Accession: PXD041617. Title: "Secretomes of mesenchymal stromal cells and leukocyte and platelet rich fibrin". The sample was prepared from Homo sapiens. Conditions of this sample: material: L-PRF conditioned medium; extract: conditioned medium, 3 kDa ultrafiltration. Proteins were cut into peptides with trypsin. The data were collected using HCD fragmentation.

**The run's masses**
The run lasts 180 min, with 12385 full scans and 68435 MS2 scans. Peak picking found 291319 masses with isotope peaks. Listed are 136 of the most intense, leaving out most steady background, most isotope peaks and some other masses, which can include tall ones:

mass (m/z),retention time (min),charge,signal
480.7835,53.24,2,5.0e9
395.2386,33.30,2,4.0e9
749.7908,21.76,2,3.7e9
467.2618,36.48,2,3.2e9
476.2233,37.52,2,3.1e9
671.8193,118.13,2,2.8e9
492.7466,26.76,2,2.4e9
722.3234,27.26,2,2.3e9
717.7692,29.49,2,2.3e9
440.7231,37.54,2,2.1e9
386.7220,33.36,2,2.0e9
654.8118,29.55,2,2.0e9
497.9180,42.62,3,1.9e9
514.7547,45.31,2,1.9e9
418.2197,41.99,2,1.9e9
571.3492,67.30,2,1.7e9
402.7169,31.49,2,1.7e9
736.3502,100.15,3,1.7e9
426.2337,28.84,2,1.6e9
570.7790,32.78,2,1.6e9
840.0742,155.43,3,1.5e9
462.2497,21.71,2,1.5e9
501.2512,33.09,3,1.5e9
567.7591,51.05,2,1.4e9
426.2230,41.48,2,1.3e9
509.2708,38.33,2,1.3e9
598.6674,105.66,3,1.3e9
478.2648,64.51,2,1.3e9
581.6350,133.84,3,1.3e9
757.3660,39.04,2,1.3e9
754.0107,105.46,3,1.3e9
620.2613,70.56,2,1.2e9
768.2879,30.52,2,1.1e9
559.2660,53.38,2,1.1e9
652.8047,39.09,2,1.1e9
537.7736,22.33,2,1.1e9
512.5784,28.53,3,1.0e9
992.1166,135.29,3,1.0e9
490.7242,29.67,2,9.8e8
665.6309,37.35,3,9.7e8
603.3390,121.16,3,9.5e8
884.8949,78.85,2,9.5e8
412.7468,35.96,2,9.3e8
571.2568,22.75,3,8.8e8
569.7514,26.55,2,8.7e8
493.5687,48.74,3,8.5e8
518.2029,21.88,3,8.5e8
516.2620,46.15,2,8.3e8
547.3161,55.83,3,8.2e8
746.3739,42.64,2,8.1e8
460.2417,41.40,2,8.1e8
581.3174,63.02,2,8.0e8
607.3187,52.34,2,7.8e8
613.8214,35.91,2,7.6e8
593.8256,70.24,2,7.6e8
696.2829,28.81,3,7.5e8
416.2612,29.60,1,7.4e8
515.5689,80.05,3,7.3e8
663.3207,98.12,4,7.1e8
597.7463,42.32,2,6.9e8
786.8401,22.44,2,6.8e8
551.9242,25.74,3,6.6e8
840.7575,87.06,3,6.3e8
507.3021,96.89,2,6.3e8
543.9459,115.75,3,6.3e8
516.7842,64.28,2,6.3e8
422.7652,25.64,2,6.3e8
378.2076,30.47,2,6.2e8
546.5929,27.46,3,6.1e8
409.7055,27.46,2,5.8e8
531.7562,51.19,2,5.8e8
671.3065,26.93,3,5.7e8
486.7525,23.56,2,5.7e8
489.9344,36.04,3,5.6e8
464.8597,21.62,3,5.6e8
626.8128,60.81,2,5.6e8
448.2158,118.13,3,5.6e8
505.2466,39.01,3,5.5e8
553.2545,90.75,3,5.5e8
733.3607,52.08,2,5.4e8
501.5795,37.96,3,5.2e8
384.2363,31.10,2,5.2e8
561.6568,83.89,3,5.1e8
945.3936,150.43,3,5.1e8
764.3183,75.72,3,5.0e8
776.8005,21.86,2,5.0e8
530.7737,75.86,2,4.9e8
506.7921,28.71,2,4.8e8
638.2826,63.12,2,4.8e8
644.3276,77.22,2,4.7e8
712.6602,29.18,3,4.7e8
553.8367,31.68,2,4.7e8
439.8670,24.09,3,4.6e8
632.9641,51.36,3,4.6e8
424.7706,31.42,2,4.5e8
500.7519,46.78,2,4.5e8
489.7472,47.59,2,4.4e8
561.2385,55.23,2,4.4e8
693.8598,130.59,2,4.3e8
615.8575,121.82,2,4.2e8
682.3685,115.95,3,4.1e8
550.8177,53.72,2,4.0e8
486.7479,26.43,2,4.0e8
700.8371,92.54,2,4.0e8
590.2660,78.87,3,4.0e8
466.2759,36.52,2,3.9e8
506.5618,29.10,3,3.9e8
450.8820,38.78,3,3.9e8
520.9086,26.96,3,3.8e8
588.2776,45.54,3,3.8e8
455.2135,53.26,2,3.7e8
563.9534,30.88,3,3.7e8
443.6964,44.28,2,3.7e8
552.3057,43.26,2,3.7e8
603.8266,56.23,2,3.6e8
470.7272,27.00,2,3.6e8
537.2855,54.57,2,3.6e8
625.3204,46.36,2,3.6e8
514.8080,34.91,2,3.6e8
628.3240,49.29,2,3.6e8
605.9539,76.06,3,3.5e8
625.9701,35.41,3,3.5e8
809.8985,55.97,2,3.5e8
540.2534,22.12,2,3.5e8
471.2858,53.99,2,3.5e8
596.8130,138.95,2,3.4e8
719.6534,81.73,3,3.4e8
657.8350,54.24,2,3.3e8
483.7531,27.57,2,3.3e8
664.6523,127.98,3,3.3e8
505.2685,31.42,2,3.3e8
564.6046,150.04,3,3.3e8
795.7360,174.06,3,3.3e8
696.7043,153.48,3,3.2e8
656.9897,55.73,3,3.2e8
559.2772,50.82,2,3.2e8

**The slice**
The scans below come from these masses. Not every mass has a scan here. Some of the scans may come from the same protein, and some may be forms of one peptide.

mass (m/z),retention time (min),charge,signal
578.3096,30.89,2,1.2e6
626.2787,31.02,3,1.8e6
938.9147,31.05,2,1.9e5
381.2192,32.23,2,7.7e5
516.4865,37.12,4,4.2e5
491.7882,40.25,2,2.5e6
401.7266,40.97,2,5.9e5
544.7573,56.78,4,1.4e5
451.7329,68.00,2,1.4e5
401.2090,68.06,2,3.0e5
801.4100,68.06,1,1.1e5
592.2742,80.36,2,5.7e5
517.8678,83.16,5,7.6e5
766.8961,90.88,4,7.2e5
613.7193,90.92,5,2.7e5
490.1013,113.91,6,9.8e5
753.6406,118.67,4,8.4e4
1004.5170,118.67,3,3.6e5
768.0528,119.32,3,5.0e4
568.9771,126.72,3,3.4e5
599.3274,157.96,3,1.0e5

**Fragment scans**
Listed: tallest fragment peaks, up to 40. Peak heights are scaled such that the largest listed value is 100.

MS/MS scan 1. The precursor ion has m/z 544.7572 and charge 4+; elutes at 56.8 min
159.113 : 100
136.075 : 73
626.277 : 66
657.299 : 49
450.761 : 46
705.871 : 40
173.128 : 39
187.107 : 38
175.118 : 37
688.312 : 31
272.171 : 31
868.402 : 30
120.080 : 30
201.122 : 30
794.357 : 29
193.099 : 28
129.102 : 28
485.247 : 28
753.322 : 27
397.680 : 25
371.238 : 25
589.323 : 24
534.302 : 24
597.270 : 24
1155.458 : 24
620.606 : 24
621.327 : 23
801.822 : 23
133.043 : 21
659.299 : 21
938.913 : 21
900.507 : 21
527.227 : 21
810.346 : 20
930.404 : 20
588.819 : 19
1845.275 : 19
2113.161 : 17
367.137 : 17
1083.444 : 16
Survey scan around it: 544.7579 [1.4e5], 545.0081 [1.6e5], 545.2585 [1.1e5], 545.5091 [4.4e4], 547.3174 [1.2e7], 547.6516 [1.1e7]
What each peak is: 175.118 y1; 485.247 y3; 657.299 y5; 794.357 y6; 397.680 y6²⁺; 527.227 y9²⁺; 753.322 y13²⁺; 810.346 y14²⁺; 597.270 y16³⁺; 938.913 y17²⁺; 626.277 y17³⁺; 659.299 y18³⁺; 688.312 y19³⁺; 201.122 b2; 801.822 y14-NH3²⁺; 930.404 y17-NH3²⁺; 173.128 a2; 159.113 int. SV-CO; 187.107 int. SV; 367.137 int. NHD; 120.080 Imm-F; 136.075 Imm-Y
Leading candidate: ISVSGINHDVTSGDHGDYFR (0.99)
Source protein: Carboxypeptidase N catalytic chain (CPN1, P15169)

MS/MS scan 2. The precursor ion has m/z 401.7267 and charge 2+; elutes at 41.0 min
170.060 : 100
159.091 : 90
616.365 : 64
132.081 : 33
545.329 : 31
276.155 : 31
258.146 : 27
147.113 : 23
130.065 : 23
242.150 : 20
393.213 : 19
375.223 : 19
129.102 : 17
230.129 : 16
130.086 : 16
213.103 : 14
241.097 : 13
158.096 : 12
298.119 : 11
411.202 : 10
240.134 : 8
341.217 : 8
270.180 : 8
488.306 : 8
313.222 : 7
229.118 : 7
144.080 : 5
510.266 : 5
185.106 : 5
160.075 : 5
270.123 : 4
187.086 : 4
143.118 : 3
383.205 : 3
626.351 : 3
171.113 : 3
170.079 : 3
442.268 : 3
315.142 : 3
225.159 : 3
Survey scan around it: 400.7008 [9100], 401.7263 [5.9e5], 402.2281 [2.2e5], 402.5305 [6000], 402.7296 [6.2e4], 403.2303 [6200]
What each peak is: 147.113 y1; 276.155 y2; 375.223 y3; 488.306 y4; 545.329 y5; 616.365 y6; 315.142 b3; 129.102 y1-H2O; 130.086 y1-NH3; 258.146 y2-H2O; 230.129 a2; 393.213 prec-NH3²⁺; 143.118 int. GL-CO; 171.113 int. GL; 229.118 int. VE; 242.150 int. AGL; 270.180 int. GLV; 341.217 int. AGLV; 159.091 Imm-W
Leading candidate: WAGLVEK (0.99)
Source protein: Apolipoprotein E (APOE, P02649)

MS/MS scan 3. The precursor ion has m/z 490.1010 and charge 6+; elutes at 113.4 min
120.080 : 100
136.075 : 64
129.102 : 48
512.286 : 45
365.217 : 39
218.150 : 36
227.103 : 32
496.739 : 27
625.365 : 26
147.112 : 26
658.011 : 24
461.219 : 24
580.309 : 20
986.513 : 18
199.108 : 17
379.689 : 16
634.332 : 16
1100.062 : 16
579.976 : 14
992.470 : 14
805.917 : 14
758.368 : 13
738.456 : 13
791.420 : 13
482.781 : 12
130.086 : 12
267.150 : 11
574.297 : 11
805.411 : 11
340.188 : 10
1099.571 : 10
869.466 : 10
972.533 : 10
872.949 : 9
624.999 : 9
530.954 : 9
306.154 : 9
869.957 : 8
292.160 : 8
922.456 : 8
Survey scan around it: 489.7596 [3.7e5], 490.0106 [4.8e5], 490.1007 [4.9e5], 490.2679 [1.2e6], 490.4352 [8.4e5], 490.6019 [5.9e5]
What each peak is: none made
Leading candidate: unidentified

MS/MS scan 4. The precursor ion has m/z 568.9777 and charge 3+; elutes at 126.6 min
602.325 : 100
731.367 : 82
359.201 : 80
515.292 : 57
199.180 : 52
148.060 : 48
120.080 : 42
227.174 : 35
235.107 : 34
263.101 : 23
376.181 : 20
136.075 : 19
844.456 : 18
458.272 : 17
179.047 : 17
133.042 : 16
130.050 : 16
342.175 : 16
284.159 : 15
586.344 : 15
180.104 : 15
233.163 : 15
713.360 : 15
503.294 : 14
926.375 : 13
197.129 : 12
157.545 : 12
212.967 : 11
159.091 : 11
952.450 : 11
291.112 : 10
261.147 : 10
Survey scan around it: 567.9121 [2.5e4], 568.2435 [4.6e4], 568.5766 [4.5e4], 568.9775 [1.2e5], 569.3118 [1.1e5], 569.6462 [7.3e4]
What each peak is: 359.201 y3; 180.104 y3²⁺; 458.272 y4; 515.292 y5; 602.325 y6; 227.174 b2; 342.175 y3-NH3; 713.360 y7-NH3; 731.367 y14-NH3²⁺; 844.456 b8-H2O; 199.180 a2; 197.129 int. VP; 284.159 int. VPS; 136.075 Imm-Y
Leading candidate: LLIYSASNLQSGVPSR (0.85)
Source protein: Probable non-functional immunoglobulinn kappa variable 1-37 (IGKV1-37, A0A075B6S9)

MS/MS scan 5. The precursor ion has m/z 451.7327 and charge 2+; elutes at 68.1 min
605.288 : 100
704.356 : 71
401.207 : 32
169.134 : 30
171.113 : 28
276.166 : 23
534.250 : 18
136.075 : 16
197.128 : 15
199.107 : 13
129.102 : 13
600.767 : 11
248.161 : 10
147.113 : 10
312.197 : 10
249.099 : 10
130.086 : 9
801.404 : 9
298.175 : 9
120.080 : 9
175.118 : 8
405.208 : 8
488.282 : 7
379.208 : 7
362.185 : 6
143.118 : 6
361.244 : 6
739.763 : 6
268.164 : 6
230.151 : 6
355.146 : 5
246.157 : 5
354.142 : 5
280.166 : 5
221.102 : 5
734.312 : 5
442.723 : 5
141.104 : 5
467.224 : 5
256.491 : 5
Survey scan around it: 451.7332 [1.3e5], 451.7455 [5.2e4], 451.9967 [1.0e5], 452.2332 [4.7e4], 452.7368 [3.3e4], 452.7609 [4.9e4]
What each peak is: 175.118 y1; 276.166 y2; 405.208 y3; 534.250 y4; 605.288 y5; 704.356 y6; 801.404 y7; 401.207 y7²⁺; 199.107 b2; 298.175 b3; 280.166 b3-H2O; 171.113 a2; 442.723 prec-H2O²⁺; 169.134 int. PV-CO; 197.128 int. PV; 268.164 int. PVA
Leading candidate: TPVAEETR (0.99)
Source protein: Apolipoprotein E (APOE, P02649)

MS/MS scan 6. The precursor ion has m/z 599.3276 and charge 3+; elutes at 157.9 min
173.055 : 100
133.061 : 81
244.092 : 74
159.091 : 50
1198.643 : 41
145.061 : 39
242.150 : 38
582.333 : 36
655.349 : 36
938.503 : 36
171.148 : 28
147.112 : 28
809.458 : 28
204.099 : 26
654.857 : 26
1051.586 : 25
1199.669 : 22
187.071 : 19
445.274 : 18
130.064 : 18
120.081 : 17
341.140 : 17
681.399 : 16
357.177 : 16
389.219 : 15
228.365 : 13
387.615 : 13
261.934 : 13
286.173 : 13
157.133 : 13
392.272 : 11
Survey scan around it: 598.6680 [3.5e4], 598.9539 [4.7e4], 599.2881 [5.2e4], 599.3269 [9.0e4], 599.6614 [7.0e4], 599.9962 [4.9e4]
What each peak is: 147.112 y1; 445.274 y4; 582.333 y5; 681.399 y6; 809.458 y7; 938.503 y8; 1051.586 y9; 1198.643 y10; 173.055 b1; 244.092 b2; 357.177 b3; 654.857 y11-H2O²⁺; 655.349 y11-NH3²⁺; 145.061 a1; 242.150 int. IQ; 389.219 int. IQF; 120.081 Imm-F
Leading candidate: [Carbamyl]-EALIQFLEQVHQGIK (0.90)
Source protein: Carboxypeptidase N catalytic chain (CPN1, P15169)

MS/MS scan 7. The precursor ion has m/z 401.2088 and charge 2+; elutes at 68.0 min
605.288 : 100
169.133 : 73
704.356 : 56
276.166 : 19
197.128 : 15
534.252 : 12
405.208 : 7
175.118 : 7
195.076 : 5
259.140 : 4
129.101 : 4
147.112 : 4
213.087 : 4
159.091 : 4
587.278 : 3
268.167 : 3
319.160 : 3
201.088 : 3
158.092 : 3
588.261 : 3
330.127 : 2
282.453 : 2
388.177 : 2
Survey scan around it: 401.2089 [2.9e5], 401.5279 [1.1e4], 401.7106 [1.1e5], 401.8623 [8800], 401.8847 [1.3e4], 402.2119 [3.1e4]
Compared with scan 5, this peptide measures about 101.05 Da lighter. Shared peaks include scan 5's y1, y2, y3, y4, y5 and y6. Shifted by that mass: scan 5's b3 to 197.128 (b2 here).
What each peak is: 175.118 y1; 276.166 y2; 405.208 y3; 534.252 y4; 605.288 y5; 704.356 y6; 197.128 b2; 268.167 b3; 158.092 y1-NH3; 259.140 y2-NH3; 587.278 y5-H2O; 588.261 y5-NH3; 169.133 a2; 201.088 int. AE; 330.127 int. AEE
Leading candidate: PVAEETR (0.99)
Source protein: Apolipoprotein E (APOE, P02649)

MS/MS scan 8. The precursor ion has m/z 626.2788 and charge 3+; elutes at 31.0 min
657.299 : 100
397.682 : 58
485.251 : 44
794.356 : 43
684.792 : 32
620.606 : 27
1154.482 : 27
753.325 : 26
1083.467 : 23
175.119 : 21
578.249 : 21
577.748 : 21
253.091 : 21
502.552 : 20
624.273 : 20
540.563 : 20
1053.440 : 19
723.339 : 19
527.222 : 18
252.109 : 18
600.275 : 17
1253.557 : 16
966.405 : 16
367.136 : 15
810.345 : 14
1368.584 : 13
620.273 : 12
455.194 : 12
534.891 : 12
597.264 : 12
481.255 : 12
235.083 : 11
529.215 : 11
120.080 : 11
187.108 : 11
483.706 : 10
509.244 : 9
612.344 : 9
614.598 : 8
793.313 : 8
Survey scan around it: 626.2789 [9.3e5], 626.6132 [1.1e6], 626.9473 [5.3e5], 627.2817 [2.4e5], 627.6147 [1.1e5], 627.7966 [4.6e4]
Relative to scan 1, the neutral mass is about 299.19 Da lighter. Shared peaks include that scan's y3, y5, y6, y6²⁺, y9²⁺, y13²⁺, y14²⁺ and y16³⁺.
What each peak is: 175.119 y1; 485.251 y3; 600.275 y4; 657.299 y5; 794.356 y6; 397.682 y6²⁺; 455.194 y7²⁺; 966.405 y8; 483.706 y8²⁺; 1053.440 y9; 527.222 y9²⁺; 1154.482 y10; 577.748 y10²⁺; 1253.557 y11; 1368.584 y12; 684.792 y12²⁺; 753.325 y13²⁺; 810.345 y14²⁺; 540.563 y14³⁺; 597.264 y16³⁺; 509.244 b5; 624.273 b6; 723.339 b7; 1083.467 b11; 481.255 a5; 620.273 prec-H2O³⁺; 620.606 prec-NH3³⁺; 252.109 int. NH; 253.091 int. HD; 367.136 int. NHD; 120.080 Imm-F; 578.249 y10²⁺ M+1
Leading candidate: SGINHDVTSGDHGDYFR (0.99)
Source protein: Carboxypeptidase N catalytic chain (CPN1, P15169)

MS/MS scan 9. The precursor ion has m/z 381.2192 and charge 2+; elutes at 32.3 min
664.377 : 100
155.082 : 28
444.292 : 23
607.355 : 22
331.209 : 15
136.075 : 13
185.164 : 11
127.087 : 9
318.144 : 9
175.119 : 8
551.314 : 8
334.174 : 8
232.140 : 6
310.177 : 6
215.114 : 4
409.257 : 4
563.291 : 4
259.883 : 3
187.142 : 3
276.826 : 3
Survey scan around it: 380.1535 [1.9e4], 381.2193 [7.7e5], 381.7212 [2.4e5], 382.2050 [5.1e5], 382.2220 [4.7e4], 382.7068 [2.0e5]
What each peak is: 175.119 y1; 232.140 y2; 331.209 y3; 444.292 y4; 607.355 y5; 664.377 y6; 155.082 b2; 318.144 b3; 215.114 y2-NH3; 127.087 a2; 334.174 int. GYL; 136.075 Imm-Y
Leading candidate: PGYLVGR (0.99)
Source protein: Carboxypeptidase N catalytic chain (CPN1, P15169)

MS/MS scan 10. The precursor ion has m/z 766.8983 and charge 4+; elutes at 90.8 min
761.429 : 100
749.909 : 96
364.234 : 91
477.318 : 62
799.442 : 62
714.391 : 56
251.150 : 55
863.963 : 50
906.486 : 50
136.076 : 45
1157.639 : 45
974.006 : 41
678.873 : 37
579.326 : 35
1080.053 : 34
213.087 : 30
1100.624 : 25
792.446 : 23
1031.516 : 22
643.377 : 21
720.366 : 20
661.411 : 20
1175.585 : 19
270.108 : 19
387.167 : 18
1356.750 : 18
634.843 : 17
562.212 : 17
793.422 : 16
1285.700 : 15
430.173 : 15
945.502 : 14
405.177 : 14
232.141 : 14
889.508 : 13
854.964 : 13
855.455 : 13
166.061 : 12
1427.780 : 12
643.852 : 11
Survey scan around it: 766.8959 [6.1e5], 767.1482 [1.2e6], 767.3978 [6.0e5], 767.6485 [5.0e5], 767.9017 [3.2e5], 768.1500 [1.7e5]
What each peak is: 232.141 y2; 761.429 y7; 1100.624 y10; 1157.639 y11; 579.326 y11²⁺; 1285.700 y12; 1356.750 y13; 678.873 y13²⁺; 1427.780 y14; 714.391 y14²⁺; 749.909 y15²⁺; 799.442 y16²⁺; 863.963 y17²⁺; 945.502 y18²⁺; 974.006 y19²⁺; 1080.053 y21²⁺; 720.366 y21³⁺; 251.150 b2; 364.234 b3; 477.318 b4; 661.411 b6; 792.446 b7; 906.486 b8; 1175.585 b11; 1031.516 b20²⁺; 634.843 y12-NH3²⁺; 854.964 y17-H2O²⁺; 855.455 y17-NH3²⁺; 213.087 int. PD; 270.108 int. PDG; 430.173 int. PSMN; 562.212 int. PDGYE; 136.076 Imm-Y
Leading candidate: IHILPSMNPDGYEVAAAQGPNKPGYLVGR (0.99)
Source protein: Carboxypeptidase N catalytic chain (CPN1, P15169)

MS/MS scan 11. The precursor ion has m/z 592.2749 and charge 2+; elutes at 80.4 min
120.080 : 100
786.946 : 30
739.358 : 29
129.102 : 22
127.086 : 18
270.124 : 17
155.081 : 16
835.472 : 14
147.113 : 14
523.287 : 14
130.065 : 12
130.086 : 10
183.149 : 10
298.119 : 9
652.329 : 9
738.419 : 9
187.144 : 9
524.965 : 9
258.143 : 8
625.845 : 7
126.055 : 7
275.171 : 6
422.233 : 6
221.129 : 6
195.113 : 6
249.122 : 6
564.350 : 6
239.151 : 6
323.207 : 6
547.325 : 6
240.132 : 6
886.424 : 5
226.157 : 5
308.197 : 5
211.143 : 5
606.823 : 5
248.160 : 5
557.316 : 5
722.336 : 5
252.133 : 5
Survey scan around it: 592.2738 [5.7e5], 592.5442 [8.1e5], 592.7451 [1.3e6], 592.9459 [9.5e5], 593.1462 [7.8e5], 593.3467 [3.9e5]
What each peak is: 147.113 y1; 275.171 y2; 523.287 y4; 652.329 y5; 739.358 y6; 886.424 y7; 298.119 b2; 129.102 y1-H2O; 130.086 y1-NH3; 258.143 y2-NH3; 722.336 y6-NH3; 270.124 a2; 221.129 int. TF-CO; 249.122 int. TF; 120.080 Imm-F
Leading candidate: [Glu->pyro-Glu]-EWFSETFQK (0.75)
Source protein: Apolipoprotein C-I (APOC1, P02654), if the peptide is right

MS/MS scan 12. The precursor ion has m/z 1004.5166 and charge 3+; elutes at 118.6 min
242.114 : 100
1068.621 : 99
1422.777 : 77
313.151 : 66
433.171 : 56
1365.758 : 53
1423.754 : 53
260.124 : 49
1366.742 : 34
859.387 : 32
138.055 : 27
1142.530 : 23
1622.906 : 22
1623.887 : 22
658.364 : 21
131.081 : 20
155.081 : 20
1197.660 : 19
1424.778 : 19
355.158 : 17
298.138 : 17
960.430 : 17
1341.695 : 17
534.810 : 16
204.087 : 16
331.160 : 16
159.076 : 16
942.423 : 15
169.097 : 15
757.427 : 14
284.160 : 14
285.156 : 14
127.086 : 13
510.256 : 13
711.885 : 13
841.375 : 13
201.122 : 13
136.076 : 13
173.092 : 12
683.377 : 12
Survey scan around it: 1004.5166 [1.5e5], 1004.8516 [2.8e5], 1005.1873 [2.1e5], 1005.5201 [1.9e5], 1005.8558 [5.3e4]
What each peak is: 658.364 y5; 757.427 y6; 1068.621 y9; 534.810 y9²⁺; 1197.660 y10; 1365.758 y12; 683.377 y12²⁺; 1422.777 y13; 711.885 y13²⁺; 1622.906 y15; 159.076 b2; 260.124 b3; 331.160 b4; 242.114 b3-H2O; 313.151 b4-H2O; 131.081 a2; 127.086 int. PG-CO; 155.081 int. PG; 169.097 int. AP; 173.092 int. AT; 201.122 int. TV; 298.138 int. PAE; 355.158 int. GPAE; 433.171 int. PGYD; 136.076 Imm-Y
Leading candidate: SATAPGYDPETVTVTVGPAEPTLVNFHLK (0.90)
Source protein: Carboxypeptidase N catalytic chain (CPN1, P15169)

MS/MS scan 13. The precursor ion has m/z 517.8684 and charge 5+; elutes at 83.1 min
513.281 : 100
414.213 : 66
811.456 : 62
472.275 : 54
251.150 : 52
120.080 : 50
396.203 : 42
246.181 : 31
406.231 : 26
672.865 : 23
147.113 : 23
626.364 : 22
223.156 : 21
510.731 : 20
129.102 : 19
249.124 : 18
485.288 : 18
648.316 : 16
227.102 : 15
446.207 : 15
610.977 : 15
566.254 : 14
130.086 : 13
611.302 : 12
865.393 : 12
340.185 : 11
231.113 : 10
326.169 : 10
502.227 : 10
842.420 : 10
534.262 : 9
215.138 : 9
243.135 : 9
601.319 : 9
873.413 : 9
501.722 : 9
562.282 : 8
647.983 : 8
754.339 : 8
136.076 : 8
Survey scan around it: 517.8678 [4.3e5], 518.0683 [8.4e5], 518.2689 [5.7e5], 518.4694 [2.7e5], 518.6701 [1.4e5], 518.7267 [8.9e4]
What each peak is: 147.113 y1; 246.181 y2; 472.275 y4; 601.319 y5; 811.456 y7; 406.231 y7²⁺; 672.865 y12²⁺; 842.420 y15²⁺; 610.977 y16³⁺; 251.150 b2; 414.213 b3; 513.281 b4; 626.364 b5; 129.102 y1-H2O; 130.086 y1-NH3; 396.203 b3-H2O; 223.156 a2; 485.288 a4; 215.138 int. LE-CO; 227.102 int. EP; 243.135 int. LE; 326.169 int. PEV; 340.185 int. EPL; 120.080 Imm-F; 136.076 Imm-Y
Leading candidate: HLYVLEFSDHPGIHEPLEPEVK (0.99)
Source protein: Carboxypeptidase N catalytic chain (CPN1, P15169)

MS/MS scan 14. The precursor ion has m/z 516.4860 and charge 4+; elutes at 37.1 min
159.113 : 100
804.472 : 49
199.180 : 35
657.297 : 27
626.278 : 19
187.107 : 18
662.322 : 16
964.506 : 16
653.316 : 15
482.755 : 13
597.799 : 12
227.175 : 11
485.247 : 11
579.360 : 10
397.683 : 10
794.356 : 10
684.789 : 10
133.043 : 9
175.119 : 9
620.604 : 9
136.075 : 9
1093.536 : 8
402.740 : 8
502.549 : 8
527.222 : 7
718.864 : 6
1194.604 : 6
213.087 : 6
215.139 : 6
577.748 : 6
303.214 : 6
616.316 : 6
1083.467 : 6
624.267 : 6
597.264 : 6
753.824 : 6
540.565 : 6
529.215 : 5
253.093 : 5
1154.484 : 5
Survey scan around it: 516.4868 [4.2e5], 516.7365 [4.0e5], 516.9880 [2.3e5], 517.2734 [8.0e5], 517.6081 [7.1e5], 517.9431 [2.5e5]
Relative to scan 1, the neutral mass is about 113.08 Da lighter. The peaks in common include that scan's y1, y3, y5, y6, y6²⁺, y9²⁺, y16³⁺ and y17³⁺.
What each peak is: 175.119 y1; 485.247 y3; 657.297 y5; 794.356 y6; 397.683 y6²⁺; 527.222 y9²⁺; 1154.484 y10; 577.748 y10²⁺; 684.789 y12²⁺; 502.549 y13³⁺; 540.565 y14³⁺; 597.264 y16³⁺; 626.278 y17³⁺; 187.107 b2; 159.113 a2; 253.093 int. HD; 136.075 Imm-Y
Leading candidate: SVSGINHDVTSGDHGDYFR (0.99)
Source protein: Carboxypeptidase N catalytic chain (CPN1, P15169)

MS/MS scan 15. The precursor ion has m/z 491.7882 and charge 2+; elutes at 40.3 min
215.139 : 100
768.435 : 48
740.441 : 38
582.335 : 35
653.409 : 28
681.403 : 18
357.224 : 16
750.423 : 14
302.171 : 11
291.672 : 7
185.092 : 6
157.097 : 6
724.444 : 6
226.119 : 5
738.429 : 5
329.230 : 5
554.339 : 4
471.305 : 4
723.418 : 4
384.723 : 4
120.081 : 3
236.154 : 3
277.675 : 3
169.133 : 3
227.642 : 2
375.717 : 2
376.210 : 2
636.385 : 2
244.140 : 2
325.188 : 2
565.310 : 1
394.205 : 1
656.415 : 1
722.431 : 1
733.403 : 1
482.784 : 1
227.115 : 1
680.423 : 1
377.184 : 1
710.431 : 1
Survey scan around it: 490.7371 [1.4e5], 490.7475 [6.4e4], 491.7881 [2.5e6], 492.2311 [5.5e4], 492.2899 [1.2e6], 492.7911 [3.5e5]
What each peak is: 215.139 y2; 302.171 y3; 244.140 b2; 357.224 b3; 227.642 b4²⁺; 582.335 b5; 291.672 b5²⁺; 681.403 b6; 768.435 b7; 384.723 b7²⁺; 227.115 b2-NH3; 565.310 b5-NH3; 750.423 b7-H2O; 375.717 b7-H2O²⁺; 376.210 b7-NH3²⁺; 329.230 a3; 554.339 a5; 653.409 a6; 740.441 a7; 482.784 prec-H2O²⁺; 157.097 int. SP-CO; 185.092 int. SP; 226.119 int. PQ; 325.188 int. PQV
Leading candidate: RSIPQVSPV (0.99)
Source protein: Carboxypeptidase N catalytic chain (CPN1, P15169)

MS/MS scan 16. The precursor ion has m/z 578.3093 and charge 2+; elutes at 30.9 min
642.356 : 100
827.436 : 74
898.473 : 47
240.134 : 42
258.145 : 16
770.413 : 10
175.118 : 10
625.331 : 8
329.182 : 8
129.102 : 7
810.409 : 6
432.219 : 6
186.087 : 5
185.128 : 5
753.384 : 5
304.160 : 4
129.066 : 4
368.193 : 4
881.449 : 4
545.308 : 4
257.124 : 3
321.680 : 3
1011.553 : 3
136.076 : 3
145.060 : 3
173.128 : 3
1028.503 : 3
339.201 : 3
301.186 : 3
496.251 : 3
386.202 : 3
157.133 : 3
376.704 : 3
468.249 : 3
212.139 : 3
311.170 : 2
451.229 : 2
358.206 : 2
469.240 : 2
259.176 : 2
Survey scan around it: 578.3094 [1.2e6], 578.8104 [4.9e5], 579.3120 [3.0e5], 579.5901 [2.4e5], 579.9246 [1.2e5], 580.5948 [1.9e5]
What each peak is: 175.118 y1; 304.160 y2; 432.219 y3; 545.308 y4; 642.356 y5; 321.680 y5²⁺; 770.413 y6; 827.436 y7; 898.473 y8; 1011.553 y9; 145.060 b2; 258.145 b3; 329.182 b4; 386.202 b5; 625.331 y5-NH3; 753.384 y6-NH3; 376.704 y6-H2O²⁺; 810.409 y7-NH3; 881.449 y8-NH3; 240.134 b3-H2O; 311.170 b4-H2O; 368.193 b5-H2O; 496.251 b6-H2O; 301.186 a4; 358.206 a5; 129.066 int. AG; 157.133 int. LA-CO; 185.128 int. LA; 186.087 int. GQ; 257.124 int. AGQ; 339.201 int. QPL
Leading candidate: GSLAGQPLQER (0.99)
Source protein: Apolipoprotein E (APOE, P02649)

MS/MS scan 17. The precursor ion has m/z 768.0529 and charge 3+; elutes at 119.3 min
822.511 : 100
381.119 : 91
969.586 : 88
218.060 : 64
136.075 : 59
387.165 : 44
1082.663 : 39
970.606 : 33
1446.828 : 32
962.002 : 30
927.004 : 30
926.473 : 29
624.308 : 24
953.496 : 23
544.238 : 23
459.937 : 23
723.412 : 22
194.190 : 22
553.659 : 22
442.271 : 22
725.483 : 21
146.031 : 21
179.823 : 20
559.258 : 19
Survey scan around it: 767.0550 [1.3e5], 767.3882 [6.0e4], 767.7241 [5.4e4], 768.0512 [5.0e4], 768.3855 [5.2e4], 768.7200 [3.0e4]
What each peak is: 442.271 y4; 822.511 y8; 969.586 y9; 1082.663 y10; 723.412 y13²⁺; 218.060 b2; 381.119 b3; 624.308 int. PEHIF; 136.075 Imm-Y
Leading candidate: C[Carbamidomethyl]GYAGSNFPEHIFPALVGRPI (0.90)
Source protein: Actin-related protein 2 (ACTR2, P61160)

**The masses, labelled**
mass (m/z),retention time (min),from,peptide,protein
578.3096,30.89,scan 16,GSLAGQPLQER,APOE
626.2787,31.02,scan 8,SGINHDVTSGDHGDYFR,CPN1
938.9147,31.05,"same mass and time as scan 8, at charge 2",SGINHDVTSGDHGDYFR,CPN1
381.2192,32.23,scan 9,PGYLVGR,CPN1
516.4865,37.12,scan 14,SVSGINHDVTSGDHGDYFR,CPN1
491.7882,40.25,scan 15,RSIPQVSPV,CPN1
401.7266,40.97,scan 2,WAGLVEK,APOE
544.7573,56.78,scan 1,ISVSGINHDVTSGDHGDYFR,CPN1
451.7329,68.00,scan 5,TPVAEETR,APOE
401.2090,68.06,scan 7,PVAEETR,APOE
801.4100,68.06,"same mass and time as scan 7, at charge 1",PVAEETR,APOE
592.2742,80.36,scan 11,[Glu->pyro-Glu]-EWFSETFQK (uncertain),"APOC1, if the peptide is right"
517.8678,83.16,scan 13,HLYVLEFSDHPGIHEPLEPEVK,CPN1
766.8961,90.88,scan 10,IHILPSMNPDGYEVAAAQGPNKPGYLVGR,CPN1
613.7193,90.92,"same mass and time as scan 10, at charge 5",IHILPSMNPDGYEVAAAQGPNKPGYLVGR,CPN1
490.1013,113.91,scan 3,unknown,-
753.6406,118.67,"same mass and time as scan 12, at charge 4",SATAPGYDPETVTVTVGPAEPTLVNFHLK,CPN1
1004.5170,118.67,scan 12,SATAPGYDPETVTVTVGPAEPTLVNFHLK,CPN1
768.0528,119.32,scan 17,C[Carbamidomethyl]GYAGSNFPEHIFPALVGRPI,ACTR2
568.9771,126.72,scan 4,LLIYSASNLQSGVPSR,IGKV1-37
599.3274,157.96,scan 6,[Carbamyl]-EALIQFLEQVHQGIK,CPN1

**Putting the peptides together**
- Scans 1, 6, 8, 9, 10, 12, 13, 14 and 15: 9 peptides of Carboxypeptidase N catalytic chain (CPN1, P15169). These scans cover residues 59-80, 123-151, 329-343, 359-378 and 388-425 of its 458 residues.
- Scans 2, 5, 7 and 16: 4 peptides of Apolipoprotein E (APOE, P02649). These scans cover residues 101-108, 214-224 and 294-300 of its 317 residues.